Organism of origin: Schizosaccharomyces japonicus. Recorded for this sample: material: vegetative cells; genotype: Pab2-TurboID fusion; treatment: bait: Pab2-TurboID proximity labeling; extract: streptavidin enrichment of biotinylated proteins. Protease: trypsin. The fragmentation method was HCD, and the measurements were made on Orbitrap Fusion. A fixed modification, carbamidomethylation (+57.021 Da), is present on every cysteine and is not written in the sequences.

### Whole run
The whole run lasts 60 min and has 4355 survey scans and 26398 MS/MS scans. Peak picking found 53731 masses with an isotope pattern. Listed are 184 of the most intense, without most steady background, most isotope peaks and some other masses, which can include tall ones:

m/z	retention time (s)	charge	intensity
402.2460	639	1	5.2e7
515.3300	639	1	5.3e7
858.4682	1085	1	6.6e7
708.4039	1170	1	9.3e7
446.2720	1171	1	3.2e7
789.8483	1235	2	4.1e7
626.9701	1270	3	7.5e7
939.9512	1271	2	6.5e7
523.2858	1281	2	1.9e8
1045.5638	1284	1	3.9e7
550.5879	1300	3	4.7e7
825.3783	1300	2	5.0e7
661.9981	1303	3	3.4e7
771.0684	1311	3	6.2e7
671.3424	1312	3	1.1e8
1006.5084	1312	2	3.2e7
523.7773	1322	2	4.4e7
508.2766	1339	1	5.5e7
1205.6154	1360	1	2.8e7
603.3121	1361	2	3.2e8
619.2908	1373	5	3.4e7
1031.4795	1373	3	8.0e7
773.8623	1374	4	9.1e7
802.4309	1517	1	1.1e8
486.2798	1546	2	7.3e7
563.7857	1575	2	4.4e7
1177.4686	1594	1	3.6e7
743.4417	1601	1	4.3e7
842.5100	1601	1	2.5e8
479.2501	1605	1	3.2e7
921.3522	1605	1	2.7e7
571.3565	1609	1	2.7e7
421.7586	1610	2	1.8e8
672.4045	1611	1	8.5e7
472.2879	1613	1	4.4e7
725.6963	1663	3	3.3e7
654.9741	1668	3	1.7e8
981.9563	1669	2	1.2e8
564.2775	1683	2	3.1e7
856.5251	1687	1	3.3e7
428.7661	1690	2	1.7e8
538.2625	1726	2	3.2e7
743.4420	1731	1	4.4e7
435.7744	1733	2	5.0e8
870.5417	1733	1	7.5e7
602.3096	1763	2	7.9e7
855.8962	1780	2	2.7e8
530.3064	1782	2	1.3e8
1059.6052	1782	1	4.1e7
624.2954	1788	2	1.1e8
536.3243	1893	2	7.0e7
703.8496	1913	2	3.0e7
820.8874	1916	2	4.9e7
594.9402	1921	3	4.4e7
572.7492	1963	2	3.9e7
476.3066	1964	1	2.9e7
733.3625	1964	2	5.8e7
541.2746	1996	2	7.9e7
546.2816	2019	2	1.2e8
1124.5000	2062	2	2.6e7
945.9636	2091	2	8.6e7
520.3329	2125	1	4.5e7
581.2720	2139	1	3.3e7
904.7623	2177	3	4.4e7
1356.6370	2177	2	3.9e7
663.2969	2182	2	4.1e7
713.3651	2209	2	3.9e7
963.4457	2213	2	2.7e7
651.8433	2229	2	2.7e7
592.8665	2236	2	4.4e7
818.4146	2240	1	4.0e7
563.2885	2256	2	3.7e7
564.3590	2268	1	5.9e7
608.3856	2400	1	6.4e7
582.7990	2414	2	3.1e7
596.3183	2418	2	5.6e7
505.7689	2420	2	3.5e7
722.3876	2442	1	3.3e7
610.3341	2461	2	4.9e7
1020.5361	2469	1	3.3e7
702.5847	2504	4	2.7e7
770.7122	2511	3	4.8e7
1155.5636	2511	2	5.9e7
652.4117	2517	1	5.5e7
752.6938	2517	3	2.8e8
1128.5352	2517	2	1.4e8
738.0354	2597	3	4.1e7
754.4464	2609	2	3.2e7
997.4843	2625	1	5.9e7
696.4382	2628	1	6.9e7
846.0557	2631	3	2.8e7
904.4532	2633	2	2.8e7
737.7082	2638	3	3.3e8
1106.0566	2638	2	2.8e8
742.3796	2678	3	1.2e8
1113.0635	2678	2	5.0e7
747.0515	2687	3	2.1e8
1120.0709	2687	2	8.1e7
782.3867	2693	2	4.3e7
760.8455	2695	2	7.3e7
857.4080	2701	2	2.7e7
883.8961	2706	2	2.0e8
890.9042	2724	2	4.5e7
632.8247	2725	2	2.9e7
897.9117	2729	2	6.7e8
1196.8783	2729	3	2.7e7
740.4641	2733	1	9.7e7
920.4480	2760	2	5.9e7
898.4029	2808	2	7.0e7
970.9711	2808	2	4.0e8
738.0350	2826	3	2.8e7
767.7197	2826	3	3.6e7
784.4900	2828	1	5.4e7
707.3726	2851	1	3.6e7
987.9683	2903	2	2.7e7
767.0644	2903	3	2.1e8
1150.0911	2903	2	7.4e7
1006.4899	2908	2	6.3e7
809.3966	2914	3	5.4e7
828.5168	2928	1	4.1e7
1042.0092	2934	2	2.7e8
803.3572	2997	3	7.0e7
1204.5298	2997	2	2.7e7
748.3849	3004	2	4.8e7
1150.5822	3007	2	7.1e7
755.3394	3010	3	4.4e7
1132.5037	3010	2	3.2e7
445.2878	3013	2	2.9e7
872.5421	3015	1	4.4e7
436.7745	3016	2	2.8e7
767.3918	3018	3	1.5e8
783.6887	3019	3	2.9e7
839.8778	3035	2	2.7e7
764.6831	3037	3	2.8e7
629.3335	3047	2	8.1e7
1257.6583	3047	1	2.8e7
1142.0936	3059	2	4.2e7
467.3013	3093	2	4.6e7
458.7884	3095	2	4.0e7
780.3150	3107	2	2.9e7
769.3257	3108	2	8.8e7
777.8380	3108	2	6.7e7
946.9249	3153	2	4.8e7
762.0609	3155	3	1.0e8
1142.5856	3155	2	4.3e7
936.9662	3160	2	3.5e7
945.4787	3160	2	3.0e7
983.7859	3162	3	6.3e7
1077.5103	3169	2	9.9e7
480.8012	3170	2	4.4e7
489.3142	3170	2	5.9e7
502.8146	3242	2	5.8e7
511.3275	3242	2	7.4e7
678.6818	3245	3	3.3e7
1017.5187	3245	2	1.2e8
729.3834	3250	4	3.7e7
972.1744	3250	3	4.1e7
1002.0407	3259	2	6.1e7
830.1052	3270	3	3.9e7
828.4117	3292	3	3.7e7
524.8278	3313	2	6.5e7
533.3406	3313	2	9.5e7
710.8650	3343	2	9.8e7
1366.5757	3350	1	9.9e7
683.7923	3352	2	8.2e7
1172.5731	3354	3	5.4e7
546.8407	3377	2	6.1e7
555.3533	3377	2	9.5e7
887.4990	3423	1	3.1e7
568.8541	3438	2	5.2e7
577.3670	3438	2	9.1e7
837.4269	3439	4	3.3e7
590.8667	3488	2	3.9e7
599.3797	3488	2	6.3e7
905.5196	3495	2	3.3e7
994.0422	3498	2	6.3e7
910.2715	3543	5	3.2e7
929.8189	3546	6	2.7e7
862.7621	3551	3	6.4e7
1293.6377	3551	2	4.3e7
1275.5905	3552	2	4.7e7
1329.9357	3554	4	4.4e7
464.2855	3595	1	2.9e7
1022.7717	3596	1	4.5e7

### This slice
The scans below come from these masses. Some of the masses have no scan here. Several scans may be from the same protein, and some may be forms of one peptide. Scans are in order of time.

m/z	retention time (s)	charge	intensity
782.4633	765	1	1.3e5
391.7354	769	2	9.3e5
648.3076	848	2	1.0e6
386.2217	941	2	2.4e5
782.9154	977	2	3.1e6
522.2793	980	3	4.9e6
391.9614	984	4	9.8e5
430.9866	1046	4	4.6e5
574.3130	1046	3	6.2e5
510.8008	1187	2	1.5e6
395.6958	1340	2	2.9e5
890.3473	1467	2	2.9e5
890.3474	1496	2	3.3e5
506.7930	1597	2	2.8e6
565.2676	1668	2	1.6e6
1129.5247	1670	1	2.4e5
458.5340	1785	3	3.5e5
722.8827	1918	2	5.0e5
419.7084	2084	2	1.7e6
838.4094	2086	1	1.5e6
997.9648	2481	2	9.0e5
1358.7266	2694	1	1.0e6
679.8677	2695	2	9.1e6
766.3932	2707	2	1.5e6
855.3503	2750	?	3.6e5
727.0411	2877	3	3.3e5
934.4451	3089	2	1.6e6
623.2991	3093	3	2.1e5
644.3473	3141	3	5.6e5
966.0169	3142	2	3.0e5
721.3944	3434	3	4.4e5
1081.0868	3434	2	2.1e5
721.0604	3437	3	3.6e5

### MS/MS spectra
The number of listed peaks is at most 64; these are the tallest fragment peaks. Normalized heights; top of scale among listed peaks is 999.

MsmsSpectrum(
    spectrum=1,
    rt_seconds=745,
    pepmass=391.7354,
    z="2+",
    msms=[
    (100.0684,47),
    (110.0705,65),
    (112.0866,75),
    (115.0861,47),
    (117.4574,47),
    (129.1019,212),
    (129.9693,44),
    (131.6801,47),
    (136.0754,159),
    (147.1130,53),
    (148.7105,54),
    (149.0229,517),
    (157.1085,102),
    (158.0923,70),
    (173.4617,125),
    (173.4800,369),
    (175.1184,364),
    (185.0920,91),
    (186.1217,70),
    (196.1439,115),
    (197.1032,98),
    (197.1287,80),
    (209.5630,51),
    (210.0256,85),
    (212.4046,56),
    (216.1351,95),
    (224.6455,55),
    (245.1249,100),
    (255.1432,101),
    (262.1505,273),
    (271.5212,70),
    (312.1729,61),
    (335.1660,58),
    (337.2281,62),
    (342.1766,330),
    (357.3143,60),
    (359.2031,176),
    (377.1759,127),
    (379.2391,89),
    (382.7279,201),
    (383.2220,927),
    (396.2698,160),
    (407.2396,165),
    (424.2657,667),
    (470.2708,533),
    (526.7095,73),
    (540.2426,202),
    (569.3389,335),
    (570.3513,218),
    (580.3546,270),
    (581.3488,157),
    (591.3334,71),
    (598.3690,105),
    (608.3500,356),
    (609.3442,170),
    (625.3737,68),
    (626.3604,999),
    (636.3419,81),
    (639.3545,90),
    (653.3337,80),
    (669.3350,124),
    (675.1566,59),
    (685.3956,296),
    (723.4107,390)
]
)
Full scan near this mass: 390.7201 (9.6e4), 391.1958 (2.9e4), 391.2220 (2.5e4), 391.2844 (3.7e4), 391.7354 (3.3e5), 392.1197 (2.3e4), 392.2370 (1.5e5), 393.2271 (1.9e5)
What each peak is:
175.1184  y1
262.1505  y2
359.2031  y3
569.3389  y5
626.3604  y6
424.2657  b4
608.3500  b6
157.1085  y1-H2O
158.0923  y1-NH3
245.1249  y2-NH3
342.1766  y3-NH3
197.1032  b2-NH3
407.2396  b4-NH3
396.2698  a4
580.3546  a6
382.7279  precursor-H2O^2
383.2220  precursor-NH3^2
185.0920  int. PS
112.0866  R-NH3 immonium
Proposed peptide: RGPLPSR [strong, 95%]
From: Transaltion initiation factor (sce3, B6K480)

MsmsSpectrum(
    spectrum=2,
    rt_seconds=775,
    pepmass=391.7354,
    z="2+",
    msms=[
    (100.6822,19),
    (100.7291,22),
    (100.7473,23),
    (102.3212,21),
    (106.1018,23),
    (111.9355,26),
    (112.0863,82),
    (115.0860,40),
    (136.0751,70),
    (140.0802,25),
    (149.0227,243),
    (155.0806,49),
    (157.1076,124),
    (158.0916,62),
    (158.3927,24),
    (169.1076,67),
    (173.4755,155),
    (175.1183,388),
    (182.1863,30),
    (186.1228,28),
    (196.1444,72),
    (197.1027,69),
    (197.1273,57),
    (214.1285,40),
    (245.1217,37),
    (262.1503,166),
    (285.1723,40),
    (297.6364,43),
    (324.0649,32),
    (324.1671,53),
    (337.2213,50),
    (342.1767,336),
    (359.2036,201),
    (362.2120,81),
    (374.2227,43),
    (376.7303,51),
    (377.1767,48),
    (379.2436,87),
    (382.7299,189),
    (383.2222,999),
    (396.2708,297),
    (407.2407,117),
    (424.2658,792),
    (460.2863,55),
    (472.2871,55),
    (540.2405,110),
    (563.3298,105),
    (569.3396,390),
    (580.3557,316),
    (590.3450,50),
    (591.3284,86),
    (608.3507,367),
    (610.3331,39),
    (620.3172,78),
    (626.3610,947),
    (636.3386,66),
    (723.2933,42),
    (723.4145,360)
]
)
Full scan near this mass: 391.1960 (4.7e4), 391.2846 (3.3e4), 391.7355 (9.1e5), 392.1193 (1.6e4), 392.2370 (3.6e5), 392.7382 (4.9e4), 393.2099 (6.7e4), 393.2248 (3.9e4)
Same precursor as scan 1. The peaks in common include that scan's b4, b6, y1, y2, y3, y5 and y6.
What each peak is:
175.1183  y1
262.1503  y2
359.2036  y3
472.2871  y4
569.3396  y5
285.1723  y5^2
626.3610  y6
214.1285  b2
424.2658  b4
608.3507  b6
157.1076  y1-H2O
158.0916  y1-NH3
245.1217  y2-NH3
342.1767  y3-NH3
197.1027  b2-NH3
407.2407  b4-NH3
590.3450  b6-H2O
591.3284  b6-NH3
396.2708  a4
580.3557  a6
382.7299  precursor-H2O^2
383.2222  precursor-NH3^2
155.0806  int. GP
112.0863  R-NH3 immonium
Proposed peptide: RGPLPSR [very strong, 99%]
From: Transaltion initiation factor (sce3, B6K480)

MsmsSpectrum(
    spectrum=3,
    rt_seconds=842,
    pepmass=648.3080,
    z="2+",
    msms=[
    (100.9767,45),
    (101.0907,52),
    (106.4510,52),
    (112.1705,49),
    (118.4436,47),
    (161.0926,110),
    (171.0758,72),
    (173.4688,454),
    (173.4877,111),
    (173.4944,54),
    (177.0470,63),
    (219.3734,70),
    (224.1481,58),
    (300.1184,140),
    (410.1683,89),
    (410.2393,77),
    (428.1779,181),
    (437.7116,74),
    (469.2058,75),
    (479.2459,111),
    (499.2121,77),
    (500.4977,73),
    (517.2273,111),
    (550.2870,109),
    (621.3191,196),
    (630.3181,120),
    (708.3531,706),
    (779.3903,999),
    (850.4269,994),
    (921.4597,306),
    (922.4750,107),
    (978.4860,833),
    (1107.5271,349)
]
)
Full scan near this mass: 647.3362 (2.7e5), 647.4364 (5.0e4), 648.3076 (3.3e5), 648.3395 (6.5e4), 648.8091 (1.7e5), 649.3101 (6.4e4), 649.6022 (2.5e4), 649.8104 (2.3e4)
What each peak is:
479.2459  y5
550.2870  y6
621.3191  y7
708.3531  y8
779.3903  y9
850.4269  y10
921.4597  y11
978.4860  y12
1107.5271  y13
517.2273  b6
171.0758  b2-H2O
300.1184  b3-H2O
428.1779  b5-H2O
499.2121  b6-H2O
161.0926  a2
Proposed peptide: TSEGAAASAASSASK [very strong, 99%]
From: Transaltion initiation factor (sce3, B6K480)

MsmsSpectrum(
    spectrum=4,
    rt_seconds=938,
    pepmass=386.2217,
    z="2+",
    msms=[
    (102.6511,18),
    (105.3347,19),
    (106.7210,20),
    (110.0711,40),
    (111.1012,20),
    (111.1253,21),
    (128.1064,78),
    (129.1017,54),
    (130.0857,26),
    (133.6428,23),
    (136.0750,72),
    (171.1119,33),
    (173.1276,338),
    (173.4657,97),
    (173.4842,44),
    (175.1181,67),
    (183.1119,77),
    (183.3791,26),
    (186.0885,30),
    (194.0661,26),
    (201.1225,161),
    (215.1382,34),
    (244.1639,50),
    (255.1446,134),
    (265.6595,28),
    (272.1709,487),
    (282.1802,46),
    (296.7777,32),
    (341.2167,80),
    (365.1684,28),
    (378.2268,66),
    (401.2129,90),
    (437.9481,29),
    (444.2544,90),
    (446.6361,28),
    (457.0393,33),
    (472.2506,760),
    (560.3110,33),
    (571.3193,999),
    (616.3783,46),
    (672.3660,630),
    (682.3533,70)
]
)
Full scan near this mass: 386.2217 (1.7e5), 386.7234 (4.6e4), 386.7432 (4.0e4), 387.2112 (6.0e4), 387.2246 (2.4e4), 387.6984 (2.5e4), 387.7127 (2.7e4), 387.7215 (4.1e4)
What each peak is:
175.1181  y1
272.1709  y2
401.2129  y3
472.2506  y4
571.3193  y5
672.3660  y6
201.1225  b2
255.1446  y2-NH3
183.1119  b2-H2O
282.1802  b3-H2O
173.1276  a2
171.1119  int. VA
Proposed peptide: VTVAEPR [very strong, 99%]
From: Transaltion initiation factor (sce3, B6K480)

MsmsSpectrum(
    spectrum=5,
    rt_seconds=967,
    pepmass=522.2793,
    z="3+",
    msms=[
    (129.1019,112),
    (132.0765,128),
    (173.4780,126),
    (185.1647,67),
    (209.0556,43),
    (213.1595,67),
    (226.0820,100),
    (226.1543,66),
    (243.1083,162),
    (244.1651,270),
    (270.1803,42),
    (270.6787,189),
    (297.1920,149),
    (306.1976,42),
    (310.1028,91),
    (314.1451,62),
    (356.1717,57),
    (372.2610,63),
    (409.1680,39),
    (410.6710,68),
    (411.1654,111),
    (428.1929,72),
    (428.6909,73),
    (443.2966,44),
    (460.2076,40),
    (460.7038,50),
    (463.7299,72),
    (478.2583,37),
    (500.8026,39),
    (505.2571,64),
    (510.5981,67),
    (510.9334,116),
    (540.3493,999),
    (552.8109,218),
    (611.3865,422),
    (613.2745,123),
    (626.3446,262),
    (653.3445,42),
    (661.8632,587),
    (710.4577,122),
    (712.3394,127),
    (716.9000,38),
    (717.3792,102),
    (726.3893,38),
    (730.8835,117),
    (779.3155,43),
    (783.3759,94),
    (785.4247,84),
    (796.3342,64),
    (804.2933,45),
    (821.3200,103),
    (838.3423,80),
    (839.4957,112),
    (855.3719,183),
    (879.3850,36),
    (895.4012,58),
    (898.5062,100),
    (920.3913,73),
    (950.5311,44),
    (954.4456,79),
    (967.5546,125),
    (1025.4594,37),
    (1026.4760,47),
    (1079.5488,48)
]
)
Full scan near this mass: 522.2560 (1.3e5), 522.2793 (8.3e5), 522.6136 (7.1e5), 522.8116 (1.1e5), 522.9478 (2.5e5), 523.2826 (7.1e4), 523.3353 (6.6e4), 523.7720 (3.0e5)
What each peak is:
244.1651  y2
372.2610  y3
443.2966  y4
540.3493  y5
270.6787  y5^2
611.3865  y6
306.1976  y6^2
710.4577  y7
839.4957  y8
967.5546  y9
552.8109  y10^2
626.3446  y11^2
661.8632  y12^2
243.1083  b2
314.1451  b3
855.3719  b7
428.1929  b7^2
954.4456  b8
129.1019  y1-H2O
226.1543  y2-H2O
950.5311  y9-NH3
653.3445  y12-NH3^2
717.3792  y13-NH3^2
226.0820  b2-NH3
838.3423  b7-NH3
297.1920  int. PAK
356.1717  int. AFH
428.6909  b7^2 M+1
Proposed peptide: NQAFHQEVAPAKPK [very strong, 99%]
From: Transaltion initiation factor (sce3, B6K480)

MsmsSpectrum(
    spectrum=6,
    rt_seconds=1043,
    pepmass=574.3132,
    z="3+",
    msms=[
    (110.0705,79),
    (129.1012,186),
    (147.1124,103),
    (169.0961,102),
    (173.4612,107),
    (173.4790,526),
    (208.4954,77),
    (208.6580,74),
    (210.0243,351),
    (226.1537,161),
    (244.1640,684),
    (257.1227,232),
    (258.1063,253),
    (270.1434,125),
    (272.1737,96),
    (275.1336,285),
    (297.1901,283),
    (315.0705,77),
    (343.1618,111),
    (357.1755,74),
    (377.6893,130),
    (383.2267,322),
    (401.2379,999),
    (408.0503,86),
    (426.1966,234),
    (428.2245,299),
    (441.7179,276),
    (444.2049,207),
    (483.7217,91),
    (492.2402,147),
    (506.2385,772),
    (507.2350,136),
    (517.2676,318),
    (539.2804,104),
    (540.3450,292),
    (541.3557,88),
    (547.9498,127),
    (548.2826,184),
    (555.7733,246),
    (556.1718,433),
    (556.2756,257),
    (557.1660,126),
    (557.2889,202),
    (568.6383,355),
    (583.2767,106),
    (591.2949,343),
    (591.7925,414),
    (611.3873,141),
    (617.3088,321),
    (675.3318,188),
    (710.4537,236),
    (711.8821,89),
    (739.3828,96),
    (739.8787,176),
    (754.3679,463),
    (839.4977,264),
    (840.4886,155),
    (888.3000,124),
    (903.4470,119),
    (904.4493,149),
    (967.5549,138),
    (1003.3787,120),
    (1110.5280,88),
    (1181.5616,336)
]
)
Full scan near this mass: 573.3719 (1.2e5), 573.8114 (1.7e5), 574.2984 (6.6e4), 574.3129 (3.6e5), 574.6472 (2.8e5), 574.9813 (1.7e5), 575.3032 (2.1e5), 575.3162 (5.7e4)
Compared with scan 5, this peptide measures about 156.10 Da heavier. Recurring here: that scan's y2, y5, y6, y7, y8 and y9. Moved by the same mass, divided by the ion's charge: that scan's b7^2 to 506.2385 (b8^2 here), b8 to 1110.5280 (b9 here).
What each peak is:
147.1124  y1
244.1640  y2
540.3450  y5
611.3873  y6
710.4537  y7
839.4977  y8
967.5549  y9
617.3088  b5
754.3679  b6
377.6893  b6^2
441.7179  b7^2
506.2385  b8^2
1110.5280  b9
555.7733  b9^2
1181.5616  b10
591.2949  b10^2
675.3318  b12^2
739.3828  b13^2
129.1012  y1-H2O
226.1537  y2-H2O
568.6383  precursor-NH3^3
297.1901  int. PAK
357.1755  int. QEV
110.0705  H immonium
556.2756  b9^2 M+1
591.7925  b10^2 M+1
Proposed peptide: RNQAFHQEVAPAKPK [very strong, 99%]
From: Transaltion initiation factor (sce3, B6K480)

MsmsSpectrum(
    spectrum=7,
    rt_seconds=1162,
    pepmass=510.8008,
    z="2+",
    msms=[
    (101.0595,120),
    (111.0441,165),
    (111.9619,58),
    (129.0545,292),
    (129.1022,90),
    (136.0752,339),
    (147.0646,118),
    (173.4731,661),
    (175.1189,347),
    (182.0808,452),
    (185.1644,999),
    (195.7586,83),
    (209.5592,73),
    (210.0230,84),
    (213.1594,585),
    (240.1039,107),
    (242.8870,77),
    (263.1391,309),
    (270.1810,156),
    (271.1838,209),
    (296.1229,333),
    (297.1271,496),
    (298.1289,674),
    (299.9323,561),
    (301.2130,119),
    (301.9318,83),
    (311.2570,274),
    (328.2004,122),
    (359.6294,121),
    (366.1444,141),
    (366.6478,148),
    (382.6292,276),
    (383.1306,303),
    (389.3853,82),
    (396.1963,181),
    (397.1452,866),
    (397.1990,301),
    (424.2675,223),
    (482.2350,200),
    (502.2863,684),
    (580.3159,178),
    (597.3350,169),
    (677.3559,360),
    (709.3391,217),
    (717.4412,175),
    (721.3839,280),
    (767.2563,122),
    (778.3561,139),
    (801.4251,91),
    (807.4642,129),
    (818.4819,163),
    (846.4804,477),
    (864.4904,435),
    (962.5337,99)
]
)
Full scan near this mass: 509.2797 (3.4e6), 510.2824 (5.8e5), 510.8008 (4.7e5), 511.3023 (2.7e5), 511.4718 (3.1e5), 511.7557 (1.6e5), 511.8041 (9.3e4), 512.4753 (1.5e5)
What each peak is:
175.1189  y1
597.3350  y5
807.4642  y7
864.4904  y8
424.2675  b4
717.4412  b7
846.4804  b8
580.3159  y5-NH3
818.4819  a8
502.2863  precursor-NH3^2
Proposed peptide: RGPLPPVER [moderate, 80%]
From: Transaltion initiation factor (sce3, B6K480), if the peptide is right

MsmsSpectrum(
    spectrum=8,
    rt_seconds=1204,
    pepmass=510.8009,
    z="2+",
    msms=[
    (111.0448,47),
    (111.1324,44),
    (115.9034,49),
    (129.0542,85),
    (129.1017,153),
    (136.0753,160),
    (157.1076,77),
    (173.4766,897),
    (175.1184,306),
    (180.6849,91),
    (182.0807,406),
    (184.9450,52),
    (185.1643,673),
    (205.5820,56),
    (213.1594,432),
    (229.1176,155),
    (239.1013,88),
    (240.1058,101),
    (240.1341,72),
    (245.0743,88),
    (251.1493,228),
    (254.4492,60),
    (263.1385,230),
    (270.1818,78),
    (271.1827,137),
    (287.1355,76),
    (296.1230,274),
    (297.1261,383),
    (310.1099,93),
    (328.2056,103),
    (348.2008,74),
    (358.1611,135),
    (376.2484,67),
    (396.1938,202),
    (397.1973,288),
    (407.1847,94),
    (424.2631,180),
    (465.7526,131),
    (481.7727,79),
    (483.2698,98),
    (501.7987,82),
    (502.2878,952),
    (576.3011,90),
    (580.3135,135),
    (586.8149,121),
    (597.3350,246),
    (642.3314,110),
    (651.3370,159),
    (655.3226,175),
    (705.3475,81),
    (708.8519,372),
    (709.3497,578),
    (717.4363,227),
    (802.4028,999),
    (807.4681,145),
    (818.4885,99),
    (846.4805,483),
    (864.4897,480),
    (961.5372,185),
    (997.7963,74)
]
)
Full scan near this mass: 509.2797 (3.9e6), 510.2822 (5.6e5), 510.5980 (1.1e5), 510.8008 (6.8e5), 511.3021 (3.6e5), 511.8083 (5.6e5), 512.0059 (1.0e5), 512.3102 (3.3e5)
What each peak is:
175.1184  y1
597.3350  y5
807.4681  y7
864.4897  y8
424.2631  b4
717.4363  b7
846.4805  b8
157.1076  y1-H2O
287.1355  y2-NH3
818.4885  a8
501.7987  precursor-H2O^2
502.2878  precursor-NH3^2
Proposed peptide: RGPLPPVER [strong, 85%]
From: Transaltion initiation factor (sce3, B6K480)

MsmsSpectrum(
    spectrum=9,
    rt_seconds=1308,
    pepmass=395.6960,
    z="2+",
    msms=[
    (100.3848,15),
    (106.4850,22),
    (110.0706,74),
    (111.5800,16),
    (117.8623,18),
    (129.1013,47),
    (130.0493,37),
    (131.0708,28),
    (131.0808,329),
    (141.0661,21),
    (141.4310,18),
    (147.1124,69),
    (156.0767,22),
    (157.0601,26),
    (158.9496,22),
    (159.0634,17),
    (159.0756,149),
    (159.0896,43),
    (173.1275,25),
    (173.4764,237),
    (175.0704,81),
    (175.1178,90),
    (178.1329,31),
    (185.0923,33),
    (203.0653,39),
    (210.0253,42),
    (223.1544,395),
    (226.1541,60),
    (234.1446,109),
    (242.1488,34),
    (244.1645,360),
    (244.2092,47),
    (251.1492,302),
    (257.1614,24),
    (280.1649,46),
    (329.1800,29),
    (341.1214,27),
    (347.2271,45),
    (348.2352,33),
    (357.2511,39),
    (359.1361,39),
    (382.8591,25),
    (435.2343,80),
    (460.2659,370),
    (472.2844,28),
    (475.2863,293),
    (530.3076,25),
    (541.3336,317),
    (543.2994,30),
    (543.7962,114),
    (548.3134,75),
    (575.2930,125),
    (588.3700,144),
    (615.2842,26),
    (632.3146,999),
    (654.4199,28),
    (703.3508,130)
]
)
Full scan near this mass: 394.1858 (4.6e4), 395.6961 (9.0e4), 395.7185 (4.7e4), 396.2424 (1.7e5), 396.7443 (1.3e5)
What each peak is:
175.1178  y1
460.2659  y3
575.2930  y4
632.3146  y5
703.3508  y6
159.0756  b2
257.1614  y2-NH3
615.2842  y5-NH3
141.0661  b2-H2O
131.0808  a2
359.1361  int. GDW
159.0896  W immonium
Proposed peptide: SAGDWVR [strong, 90%]
From: Transaltion initiation factor (sce3, B6K480)

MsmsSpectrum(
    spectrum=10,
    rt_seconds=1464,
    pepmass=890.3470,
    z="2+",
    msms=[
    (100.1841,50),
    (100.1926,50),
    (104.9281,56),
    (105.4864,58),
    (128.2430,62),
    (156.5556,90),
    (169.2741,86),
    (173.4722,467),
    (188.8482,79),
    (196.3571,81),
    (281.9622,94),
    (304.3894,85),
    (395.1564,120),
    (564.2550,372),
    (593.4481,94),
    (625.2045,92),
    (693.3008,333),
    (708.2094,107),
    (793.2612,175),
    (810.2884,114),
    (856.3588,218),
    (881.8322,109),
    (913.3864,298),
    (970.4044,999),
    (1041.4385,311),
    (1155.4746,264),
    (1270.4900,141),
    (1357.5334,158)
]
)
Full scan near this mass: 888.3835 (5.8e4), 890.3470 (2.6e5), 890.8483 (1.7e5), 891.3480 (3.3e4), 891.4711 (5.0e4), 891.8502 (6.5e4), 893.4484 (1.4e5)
What each peak is:
564.2550  y6
693.3008  y7
856.3588  y8
913.3864  y9
970.4044  y10
1041.4385  y11
1155.4746  y12
1270.4900  y13
1357.5334  y14
625.2045  b6
810.2884  b8
793.2612  b8-NH3
881.8322  precursor-NH3^2
395.1564  int. SGYS
Proposed peptide: DSGYSDNAGGYESGGMGR [very strong, 99%]
From: Transaltion initiation factor (sce3, B6K480)

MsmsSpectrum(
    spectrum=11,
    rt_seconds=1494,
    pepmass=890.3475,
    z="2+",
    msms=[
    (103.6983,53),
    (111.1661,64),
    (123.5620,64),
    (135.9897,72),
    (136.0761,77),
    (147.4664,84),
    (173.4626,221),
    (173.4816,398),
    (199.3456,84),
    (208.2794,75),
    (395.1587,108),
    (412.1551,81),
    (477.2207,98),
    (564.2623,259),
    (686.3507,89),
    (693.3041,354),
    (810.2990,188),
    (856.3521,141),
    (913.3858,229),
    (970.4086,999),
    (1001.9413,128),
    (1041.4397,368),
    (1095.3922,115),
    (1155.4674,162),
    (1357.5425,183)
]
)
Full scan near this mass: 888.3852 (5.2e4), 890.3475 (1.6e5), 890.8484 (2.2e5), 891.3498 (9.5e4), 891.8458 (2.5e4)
The same precursor as scan 10. The peaks in common include that scan's y6, y7, y8, y9, y10, y11, y12 and y14.
What each peak is:
477.2207  y5
564.2623  y6
693.3041  y7
856.3521  y8
913.3858  y9
970.4086  y10
1041.4397  y11
1155.4674  y12
1357.5425  y14
810.2990  b8
395.1587  int. SGYS
136.0761  Y immonium
Proposed peptide: DSGYSDNAGGYESGGMGR [very strong, 99%]
From: Transaltion initiation factor (sce3, B6K480)

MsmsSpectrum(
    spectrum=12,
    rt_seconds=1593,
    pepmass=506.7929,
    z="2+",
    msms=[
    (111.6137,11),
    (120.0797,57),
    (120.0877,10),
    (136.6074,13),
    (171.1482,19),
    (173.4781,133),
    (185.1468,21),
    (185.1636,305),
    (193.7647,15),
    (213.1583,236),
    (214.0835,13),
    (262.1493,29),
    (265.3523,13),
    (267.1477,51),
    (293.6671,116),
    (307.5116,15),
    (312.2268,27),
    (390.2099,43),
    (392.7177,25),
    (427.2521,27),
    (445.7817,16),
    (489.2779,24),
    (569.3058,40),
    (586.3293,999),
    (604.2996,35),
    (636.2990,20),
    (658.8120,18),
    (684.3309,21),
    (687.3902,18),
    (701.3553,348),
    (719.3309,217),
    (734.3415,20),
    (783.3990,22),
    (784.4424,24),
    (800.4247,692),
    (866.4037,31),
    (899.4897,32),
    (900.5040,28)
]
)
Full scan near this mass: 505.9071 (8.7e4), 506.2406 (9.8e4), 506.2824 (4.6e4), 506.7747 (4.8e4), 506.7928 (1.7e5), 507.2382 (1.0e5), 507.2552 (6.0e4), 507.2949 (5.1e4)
What each peak is:
390.2099  y3
489.2779  y4
586.3293  y5
293.6671  y5^2
701.3553  y6
800.4247  y7
899.4897  y8
213.1583  b2
312.2268  b3
427.2521  b4
569.3058  y5-NH3
684.3309  y6-NH3
783.3990  y7-NH3
185.1636  a2
Proposed peptide: LVVDPVSQR [very strong, 99%]
From: Transaltion initiation factor (sce3, B6K480)

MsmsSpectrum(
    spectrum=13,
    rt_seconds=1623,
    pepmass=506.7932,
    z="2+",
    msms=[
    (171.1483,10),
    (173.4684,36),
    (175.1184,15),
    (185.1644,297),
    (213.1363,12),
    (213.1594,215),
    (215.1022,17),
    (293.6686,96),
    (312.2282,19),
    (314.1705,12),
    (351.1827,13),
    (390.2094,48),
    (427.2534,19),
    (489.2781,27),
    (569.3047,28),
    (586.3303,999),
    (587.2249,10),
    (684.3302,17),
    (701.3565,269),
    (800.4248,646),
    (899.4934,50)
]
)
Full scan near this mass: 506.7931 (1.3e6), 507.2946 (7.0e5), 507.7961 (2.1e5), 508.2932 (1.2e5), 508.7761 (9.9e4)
Same precursor as scan 12. The peaks in common include scan 12's b4, y3, y4, y5, y5^2, y6, y7 and y8.
What each peak is:
175.1184  y1
390.2094  y3
489.2781  y4
586.3303  y5
293.6686  y5^2
701.3565  y6
351.1827  y6^2
800.4248  y7
899.4934  y8
213.1594  b2
312.2282  b3
427.2534  b4
569.3047  y5-NH3
684.3302  y6-NH3
185.1644  a2
215.1022  int. VD
314.1705  int. VVD
Proposed peptide: LVVDPVSQR [very strong, 99%]
From: Transaltion initiation factor (sce3, B6K480)

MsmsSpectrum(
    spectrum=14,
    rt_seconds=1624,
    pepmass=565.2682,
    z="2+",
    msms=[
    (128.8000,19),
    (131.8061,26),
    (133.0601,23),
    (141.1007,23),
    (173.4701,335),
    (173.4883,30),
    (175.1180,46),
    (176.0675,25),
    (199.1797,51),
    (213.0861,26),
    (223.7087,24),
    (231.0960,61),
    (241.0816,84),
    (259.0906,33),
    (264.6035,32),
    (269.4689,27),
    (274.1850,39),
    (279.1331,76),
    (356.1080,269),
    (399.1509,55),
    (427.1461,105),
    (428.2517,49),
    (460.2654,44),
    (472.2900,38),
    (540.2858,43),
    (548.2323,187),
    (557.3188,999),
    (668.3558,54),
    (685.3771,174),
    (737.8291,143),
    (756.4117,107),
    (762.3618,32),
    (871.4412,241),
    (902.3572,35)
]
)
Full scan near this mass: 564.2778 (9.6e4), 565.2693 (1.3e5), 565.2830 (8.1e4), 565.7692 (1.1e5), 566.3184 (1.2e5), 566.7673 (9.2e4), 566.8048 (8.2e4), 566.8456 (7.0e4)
What each peak is:
175.1180  y1
274.1850  y2
460.2654  y3
557.3188  y4
685.3771  y5
756.4117  y6
871.4412  y7
259.0906  b2
540.2858  y4-NH3
668.3558  y5-NH3
241.0816  b2-H2O
356.1080  b3-H2O
427.1461  b4-H2O
231.0960  a2
Proposed peptide: EEDAQPWVR [very strong, 99%]
From: Transaltion initiation factor (sce3, B6K480)

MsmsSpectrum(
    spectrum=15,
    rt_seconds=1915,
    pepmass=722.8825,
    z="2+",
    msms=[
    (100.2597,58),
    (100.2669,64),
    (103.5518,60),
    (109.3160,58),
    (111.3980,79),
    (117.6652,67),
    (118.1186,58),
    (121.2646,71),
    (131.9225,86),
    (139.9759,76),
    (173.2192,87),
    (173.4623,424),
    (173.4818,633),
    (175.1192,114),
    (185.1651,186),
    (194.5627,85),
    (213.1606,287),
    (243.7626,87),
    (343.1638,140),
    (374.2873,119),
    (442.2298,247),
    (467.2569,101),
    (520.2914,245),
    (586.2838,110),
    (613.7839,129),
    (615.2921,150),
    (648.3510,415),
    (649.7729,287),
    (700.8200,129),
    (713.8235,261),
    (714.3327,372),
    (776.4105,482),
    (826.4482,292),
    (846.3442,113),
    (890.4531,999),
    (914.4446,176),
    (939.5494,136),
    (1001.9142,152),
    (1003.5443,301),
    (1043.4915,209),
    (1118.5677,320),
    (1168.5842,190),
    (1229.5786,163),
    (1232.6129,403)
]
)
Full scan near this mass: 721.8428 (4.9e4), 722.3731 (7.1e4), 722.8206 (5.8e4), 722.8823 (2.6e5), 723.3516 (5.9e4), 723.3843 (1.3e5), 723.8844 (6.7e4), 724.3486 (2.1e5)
What each peak is:
175.1192  y1
520.2914  y4
648.3510  y5
776.4105  y6
890.4531  y7
1003.5443  y8
1118.5677  y9
1232.6129  y10
213.1606  b2
442.2298  b4
185.1651  a2
343.1638  int. LND
Proposed peptide: VLNDLNQQVM[Oxidation]VR [very strong, 99%]
From: Deoxyhypusine hydroxylase (mmd1, B6K221)

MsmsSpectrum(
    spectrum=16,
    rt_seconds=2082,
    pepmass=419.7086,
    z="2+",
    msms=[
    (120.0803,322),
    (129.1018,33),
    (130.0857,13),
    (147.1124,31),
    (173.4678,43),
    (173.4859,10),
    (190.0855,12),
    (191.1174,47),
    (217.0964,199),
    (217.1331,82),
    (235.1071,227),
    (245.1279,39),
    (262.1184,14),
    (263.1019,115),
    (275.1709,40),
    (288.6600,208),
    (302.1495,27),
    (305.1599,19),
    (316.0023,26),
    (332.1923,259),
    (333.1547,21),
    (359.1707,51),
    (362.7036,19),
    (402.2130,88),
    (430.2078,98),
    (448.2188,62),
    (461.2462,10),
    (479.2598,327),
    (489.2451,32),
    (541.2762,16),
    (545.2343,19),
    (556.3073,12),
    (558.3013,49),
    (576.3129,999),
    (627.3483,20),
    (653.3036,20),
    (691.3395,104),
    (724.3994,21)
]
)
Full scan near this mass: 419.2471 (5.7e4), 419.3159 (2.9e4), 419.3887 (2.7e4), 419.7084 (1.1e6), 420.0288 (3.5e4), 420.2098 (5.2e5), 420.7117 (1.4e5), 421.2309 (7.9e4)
What each peak is:
147.1124  y1
275.1709  y3
332.1923  y4
479.2598  y5
576.3129  y6
288.6600  y6^2
691.3395  y7
263.1019  b2
129.1018  y1-H2O
130.0857  y1-NH3
235.1071  a2
217.1331  int. PF-CO
245.1279  int. PF
262.1184  int. FGG
302.1495  int. PFG
333.1547  int. FGGA
359.1707  int. PFGG
430.2078  int. PFGGA
120.0803  F immonium
Proposed peptide: FDPFGGAK [very strong, 99%]
From: Transaltion initiation factor (sce3, B6K480)

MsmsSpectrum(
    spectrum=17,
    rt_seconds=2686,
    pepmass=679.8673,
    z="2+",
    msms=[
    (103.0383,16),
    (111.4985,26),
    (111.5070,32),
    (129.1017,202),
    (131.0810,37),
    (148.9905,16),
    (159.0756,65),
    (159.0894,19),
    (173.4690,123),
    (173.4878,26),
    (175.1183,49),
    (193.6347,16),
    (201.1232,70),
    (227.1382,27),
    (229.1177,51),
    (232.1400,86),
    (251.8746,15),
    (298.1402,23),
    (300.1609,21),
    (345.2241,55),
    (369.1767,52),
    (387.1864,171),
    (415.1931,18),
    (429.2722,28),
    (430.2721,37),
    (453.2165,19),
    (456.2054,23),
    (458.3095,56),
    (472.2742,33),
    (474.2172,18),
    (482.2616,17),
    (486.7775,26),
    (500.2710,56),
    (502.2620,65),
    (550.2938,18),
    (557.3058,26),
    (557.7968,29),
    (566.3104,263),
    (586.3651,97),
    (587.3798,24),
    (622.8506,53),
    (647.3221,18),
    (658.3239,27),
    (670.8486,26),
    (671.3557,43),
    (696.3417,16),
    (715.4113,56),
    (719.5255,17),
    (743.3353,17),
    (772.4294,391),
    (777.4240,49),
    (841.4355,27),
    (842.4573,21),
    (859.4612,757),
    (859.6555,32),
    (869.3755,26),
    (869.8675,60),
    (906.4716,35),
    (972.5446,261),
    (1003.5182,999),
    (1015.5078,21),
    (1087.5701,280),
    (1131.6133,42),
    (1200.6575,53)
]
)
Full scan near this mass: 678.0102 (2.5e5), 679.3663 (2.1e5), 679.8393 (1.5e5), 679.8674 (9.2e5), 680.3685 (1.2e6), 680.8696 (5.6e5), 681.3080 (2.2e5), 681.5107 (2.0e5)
What each peak is:
175.1183  y1
232.1400  y2
345.2241  y3
458.3095  y4
586.3651  y5
715.4113  y6
772.4294  y7
859.4612  y8
972.5446  y9
486.7775  y9^2
1087.5701  y10
1200.6575  y11
159.0756  b2
387.1864  b4
500.2710  b5
369.1767  b4-H2O
482.2616  b5-H2O
131.0810  a2
472.2742  a5
671.3557  precursor-NH3^2
201.1232  int. LS
229.1177  int. LD
Proposed peptide: SALDLSGEQLLGR [very strong, 99%]
From: Transaltion initiation factor (sce3, B6K480)

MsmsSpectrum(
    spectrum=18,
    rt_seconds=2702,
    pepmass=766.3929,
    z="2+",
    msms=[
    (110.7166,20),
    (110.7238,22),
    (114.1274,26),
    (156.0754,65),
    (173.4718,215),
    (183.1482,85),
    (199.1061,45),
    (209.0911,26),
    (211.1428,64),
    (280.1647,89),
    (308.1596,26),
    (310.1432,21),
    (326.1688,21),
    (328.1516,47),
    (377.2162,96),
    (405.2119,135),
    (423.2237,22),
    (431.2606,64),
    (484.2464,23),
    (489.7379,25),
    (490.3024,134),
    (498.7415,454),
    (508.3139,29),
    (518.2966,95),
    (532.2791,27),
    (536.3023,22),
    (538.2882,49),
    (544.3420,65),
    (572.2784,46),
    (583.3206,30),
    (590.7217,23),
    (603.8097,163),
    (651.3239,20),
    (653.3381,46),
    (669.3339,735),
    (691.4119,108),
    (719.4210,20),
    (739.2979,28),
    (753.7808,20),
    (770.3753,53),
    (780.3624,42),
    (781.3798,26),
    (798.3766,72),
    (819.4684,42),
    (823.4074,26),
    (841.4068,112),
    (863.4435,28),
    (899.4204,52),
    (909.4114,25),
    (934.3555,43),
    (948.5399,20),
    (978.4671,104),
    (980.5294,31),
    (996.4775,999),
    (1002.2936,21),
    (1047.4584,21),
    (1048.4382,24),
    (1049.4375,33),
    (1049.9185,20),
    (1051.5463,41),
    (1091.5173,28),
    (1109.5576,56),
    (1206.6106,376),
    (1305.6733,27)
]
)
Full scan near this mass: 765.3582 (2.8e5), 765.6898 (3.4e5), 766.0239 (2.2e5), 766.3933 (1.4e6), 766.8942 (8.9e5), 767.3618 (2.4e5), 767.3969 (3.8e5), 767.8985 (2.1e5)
What each peak is:
156.0754  y1
572.2784  y5
669.3339  y6
798.3766  y7
899.4204  y8
996.4775  y9
498.7415  y9^2
1109.5576  y10
1206.6106  y11
603.8097  y11^2
653.3381  y12^2
326.1688  b3
423.2237  b4
536.3023  b5
863.4435  b8
1305.6733  b12
651.3239  y6-H2O
780.3624  y7-H2O
978.4671  y9-H2O
489.7379  y9-H2O^2
209.0911  b2-H2O
308.1596  b3-H2O
405.2119  b4-H2O
518.2966  b5-H2O
199.1061  a2
508.3139  a5
183.1482  int. PL-CO
211.1428  int. PL
328.1516  int. PTE
538.2882  int. PLPTE
Proposed peptide: EPVPLPTEPPFTAH [very strong, 99%]
From: Transaltion initiation factor (sce3, B6K480)

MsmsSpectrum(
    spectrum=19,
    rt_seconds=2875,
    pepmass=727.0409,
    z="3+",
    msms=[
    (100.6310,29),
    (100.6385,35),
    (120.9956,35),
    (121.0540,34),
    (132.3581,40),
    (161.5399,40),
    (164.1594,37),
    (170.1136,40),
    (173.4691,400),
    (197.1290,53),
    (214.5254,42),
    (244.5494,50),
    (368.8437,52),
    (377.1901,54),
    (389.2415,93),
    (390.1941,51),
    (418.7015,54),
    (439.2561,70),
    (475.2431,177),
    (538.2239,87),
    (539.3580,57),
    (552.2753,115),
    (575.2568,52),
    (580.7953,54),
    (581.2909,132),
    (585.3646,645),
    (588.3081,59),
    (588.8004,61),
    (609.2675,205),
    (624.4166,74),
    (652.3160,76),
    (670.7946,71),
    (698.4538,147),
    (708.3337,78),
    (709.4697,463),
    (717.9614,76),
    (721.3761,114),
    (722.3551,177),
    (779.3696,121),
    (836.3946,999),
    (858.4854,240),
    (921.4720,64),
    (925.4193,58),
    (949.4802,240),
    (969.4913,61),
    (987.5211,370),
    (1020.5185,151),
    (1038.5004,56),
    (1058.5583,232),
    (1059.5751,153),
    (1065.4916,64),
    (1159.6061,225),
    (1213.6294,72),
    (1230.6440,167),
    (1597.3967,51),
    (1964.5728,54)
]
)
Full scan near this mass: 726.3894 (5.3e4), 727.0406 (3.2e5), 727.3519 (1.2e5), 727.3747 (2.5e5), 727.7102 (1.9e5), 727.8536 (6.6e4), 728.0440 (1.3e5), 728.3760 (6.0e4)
What each peak is:
389.2415  y3
585.3646  y5
698.4538  y6
858.4854  y7
987.5211  y8
1058.5583  y9
1159.6061  y10
1230.6440  y11
538.2239  b5
609.2675  b6
722.3551  b7
779.3696  b8
390.1941  b8^2
836.3946  b9
418.7015  b9^2
949.4802  b10
475.2431  b10^2
1020.5185  b11
1213.6294  y11-NH3
552.2753  b12-H2O^2
652.3160  b14-H2O^2
721.3761  precursor-NH3^3
197.1290  int. PV
439.2561  int. PVLE
Proposed peptide: HEAAEALGGIATAECIPVLEK [very strong, 99%]
From: Deoxyhypusine hydroxylase (mmd1, B6K221)

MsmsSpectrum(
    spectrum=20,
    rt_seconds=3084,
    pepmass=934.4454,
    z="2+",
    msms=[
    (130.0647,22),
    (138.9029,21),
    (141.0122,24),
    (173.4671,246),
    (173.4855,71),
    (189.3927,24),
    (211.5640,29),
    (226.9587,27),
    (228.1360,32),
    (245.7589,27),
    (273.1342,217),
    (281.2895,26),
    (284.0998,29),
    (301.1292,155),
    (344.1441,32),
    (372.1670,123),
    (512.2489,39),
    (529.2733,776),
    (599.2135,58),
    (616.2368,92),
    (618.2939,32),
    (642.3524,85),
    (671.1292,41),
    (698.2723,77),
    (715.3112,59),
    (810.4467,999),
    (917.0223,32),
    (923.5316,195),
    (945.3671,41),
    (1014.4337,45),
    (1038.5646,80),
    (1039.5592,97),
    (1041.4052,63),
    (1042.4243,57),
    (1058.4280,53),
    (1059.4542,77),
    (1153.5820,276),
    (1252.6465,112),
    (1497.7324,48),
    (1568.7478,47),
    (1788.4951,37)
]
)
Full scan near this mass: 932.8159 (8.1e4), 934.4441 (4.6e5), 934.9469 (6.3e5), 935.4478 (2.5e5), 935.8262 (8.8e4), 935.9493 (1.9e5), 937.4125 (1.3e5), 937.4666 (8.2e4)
What each peak is:
529.2733  y4
642.3524  y5
810.4467  y7
923.5316  y8
1038.5646  y9
1153.5820  y10
1252.6465  y11
301.1292  b2
372.1670  b3
616.2368  b5
715.3112  b6
945.3671  b8
1058.4280  b9
512.2489  y4-NH3
284.0998  b2-NH3
599.2135  b5-NH3
698.2723  b6-NH3
1041.4052  b9-NH3
273.1342  a2
344.1441  int. DEV
1039.5592  y9 M+1
Proposed peptide: NWADEVDDLPALPQER [very strong, 99%]
From: Transaltion initiation factor (sce3, B6K480)

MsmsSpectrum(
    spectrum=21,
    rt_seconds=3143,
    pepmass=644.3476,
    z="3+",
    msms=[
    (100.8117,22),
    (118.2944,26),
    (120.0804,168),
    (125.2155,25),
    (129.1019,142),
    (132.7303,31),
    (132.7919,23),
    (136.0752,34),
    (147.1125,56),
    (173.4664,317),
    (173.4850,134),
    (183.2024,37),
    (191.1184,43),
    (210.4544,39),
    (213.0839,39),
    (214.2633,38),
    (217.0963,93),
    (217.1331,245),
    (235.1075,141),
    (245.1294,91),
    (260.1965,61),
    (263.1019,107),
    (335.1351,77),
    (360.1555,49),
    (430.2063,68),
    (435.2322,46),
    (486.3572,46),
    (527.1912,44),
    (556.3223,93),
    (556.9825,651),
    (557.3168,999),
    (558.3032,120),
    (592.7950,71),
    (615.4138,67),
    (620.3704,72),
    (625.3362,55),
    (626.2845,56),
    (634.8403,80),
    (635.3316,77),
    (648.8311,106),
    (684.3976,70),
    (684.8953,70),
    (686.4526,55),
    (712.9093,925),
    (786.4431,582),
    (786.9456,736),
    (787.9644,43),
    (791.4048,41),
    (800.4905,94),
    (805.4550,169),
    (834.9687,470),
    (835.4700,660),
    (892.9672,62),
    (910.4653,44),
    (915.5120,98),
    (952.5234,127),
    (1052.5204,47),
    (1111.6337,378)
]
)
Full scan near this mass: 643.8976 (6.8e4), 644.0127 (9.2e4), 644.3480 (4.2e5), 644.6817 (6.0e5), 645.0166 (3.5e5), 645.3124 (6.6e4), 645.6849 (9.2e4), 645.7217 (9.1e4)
Relative to scan 16, this peptide measures about 1092.62 Da heavier. Shared peaks include scan 16's b2 and y1. Shifted by that mass, divided by the ion's charge: scan 16's y6^2 to 834.9687 (y16^2 here).
What each peak is:
147.1125  y1
260.1965  y2
615.4138  y5
686.4526  y6
800.4905  y7
915.5120  y8
1111.6337  y10
556.3223  y10^2
620.3704  y11^2
684.3976  y13^2
712.9093  y14^2
786.4431  y15^2
834.9687  y16^2
556.9825  y16^3
263.1019  b2
360.1555  b3
892.9672  b17^2
129.1019  y1-H2O
235.1075  a2
430.2063  int. PFGGA
558.3032  int. PFGGAK
120.0804  F immonium
557.3168  y16^3 M+1
684.8953  y13^2 M+1
786.9456  y15^2 M+1
835.4700  y16^2 M+1
Proposed peptide: FDPFGGAKPVDNAELLLK [very strong, 99%]
From: Transaltion initiation factor (sce3, B6K480)

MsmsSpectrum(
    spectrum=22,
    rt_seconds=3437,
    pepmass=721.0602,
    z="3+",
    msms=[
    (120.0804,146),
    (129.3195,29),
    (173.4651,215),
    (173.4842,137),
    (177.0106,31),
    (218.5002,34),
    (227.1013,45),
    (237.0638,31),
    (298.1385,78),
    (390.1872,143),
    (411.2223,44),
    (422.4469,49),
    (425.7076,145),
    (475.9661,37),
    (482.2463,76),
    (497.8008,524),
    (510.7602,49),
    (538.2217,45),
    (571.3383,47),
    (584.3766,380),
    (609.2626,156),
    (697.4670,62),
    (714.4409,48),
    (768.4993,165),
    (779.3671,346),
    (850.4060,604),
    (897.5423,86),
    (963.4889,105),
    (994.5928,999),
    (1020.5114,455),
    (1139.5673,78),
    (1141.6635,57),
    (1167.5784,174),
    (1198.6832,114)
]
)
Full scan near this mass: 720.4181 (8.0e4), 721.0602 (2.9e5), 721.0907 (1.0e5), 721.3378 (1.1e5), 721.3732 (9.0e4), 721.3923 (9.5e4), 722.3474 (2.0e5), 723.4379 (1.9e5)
What each peak is:
584.3766  y5
697.4670  y6
768.4993  y7
897.5423  y8
994.5928  y9
497.8008  y9^2
1141.6635  y10
571.3383  y10^2
1198.6832  y11
538.2217  b5
609.2626  b6
779.3671  b8
390.1872  b8^2
850.4060  b9
425.7076  b9^2
963.4889  b10
482.2463  b10^2
1020.5114  b11
510.7602  b11^2
1167.5784  b12
227.1013  int. PE
298.1385  int. PEA
411.2223  int. PEAL
120.0804  F immonium
Proposed peptide: HEAAEALGALGFPEALPVLQK [very strong, 99%]
From: Deoxyhypusine hydroxylase (mmd1, B6K221)

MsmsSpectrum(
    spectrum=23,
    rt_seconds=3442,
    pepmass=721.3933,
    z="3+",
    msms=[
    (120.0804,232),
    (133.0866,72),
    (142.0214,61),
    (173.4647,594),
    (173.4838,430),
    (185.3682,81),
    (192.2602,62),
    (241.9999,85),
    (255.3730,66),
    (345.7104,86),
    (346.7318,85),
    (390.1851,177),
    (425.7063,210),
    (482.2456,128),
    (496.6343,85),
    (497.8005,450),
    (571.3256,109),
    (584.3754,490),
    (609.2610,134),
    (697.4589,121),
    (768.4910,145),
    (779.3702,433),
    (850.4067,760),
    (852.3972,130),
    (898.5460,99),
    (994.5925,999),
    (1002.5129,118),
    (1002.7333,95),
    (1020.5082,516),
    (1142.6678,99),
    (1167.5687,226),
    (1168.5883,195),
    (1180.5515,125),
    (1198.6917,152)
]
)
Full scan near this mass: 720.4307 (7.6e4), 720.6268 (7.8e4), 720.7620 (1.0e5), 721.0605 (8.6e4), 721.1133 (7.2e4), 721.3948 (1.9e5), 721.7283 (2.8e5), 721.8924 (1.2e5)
What each peak is:
584.3754  y5
697.4589  y6
768.4910  y7
994.5925  y9
497.8005  y9^2
571.3256  y10^2
1198.6917  y11
609.2610  b6
779.3702  b8
390.1851  b8^2
850.4067  b9
425.7063  b9^2
482.2456  b10^2
1020.5082  b11
1167.5687  b12
1002.5129  b11-H2O
120.0804  F immonium
Proposed peptide: HEAAEALGALGFPEALPVLQK at M+1 [strong, 90%]
From: Deoxyhypusine hydroxylase (mmd1, B6K221)

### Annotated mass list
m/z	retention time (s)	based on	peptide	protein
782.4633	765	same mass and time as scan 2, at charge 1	RGPLPSR	sce3
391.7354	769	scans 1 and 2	RGPLPSR	sce3
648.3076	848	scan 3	TSEGAAASAASSASK	sce3
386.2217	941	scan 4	VTVAEPR	sce3
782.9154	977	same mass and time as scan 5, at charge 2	NQAFHQEVAPAKPK	sce3
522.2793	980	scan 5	NQAFHQEVAPAKPK	sce3
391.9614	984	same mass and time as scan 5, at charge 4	NQAFHQEVAPAKPK	sce3
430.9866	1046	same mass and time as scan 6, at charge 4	RNQAFHQEVAPAKPK	sce3
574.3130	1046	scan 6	RNQAFHQEVAPAKPK	sce3
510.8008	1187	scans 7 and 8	RGPLPPVER	sce3
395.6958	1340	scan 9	SAGDWVR	sce3
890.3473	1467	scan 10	DSGYSDNAGGYESGGMGR	sce3
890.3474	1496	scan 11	DSGYSDNAGGYESGGMGR	sce3
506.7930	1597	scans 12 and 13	LVVDPVSQR	sce3
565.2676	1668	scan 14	EEDAQPWVR	sce3
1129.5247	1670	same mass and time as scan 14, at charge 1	EEDAQPWVR	sce3
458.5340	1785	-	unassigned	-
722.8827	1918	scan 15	VLNDLNQQVM[Oxidation]VR	mmd1
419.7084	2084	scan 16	FDPFGGAK	sce3
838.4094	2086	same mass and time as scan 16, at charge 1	FDPFGGAK	sce3
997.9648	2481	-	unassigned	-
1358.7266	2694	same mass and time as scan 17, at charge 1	SALDLSGEQLLGR	sce3
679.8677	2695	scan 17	SALDLSGEQLLGR	sce3
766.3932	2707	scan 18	EPVPLPTEPPFTAH	sce3
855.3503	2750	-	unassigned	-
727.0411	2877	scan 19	HEAAEALGGIATAECIPVLEK	mmd1
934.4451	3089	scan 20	NWADEVDDLPALPQER	sce3
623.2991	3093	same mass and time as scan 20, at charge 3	NWADEVDDLPALPQER	sce3
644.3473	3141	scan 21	FDPFGGAKPVDNAELLLK	sce3
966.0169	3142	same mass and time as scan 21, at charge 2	FDPFGGAKPVDNAELLLK	sce3
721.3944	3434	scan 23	HEAAEALGALGFPEALPVLQK at M+1	mmd1
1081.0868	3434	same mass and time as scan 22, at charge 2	HEAAEALGALGFPEALPVLQK	mmd1
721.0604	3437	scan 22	HEAAEALGALGFPEALPVLQK	mmd1

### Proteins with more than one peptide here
- Scans 1, 2, 3, 4, 5, 6, 8, 9, 10, 11, 12, 13, 14, 16, 17, 18, 20 and 21: 15 peptides of Transaltion initiation factor (sce3, B6K480). These scans cover residues 24-39, 46-63, 71-84, 110-118, 135-147, 151-157, 166-181, 199-214, 228-242, 245-262 and 270-284 of its 337 residues. Scan 7 may belong here too.
- Scans 15, 19, 22 and 23: 3 peptides of Deoxyhypusine hydroxylase (mmd1, B6K221). These scans cover residues 90-122 and 265-285 of its 331 residues.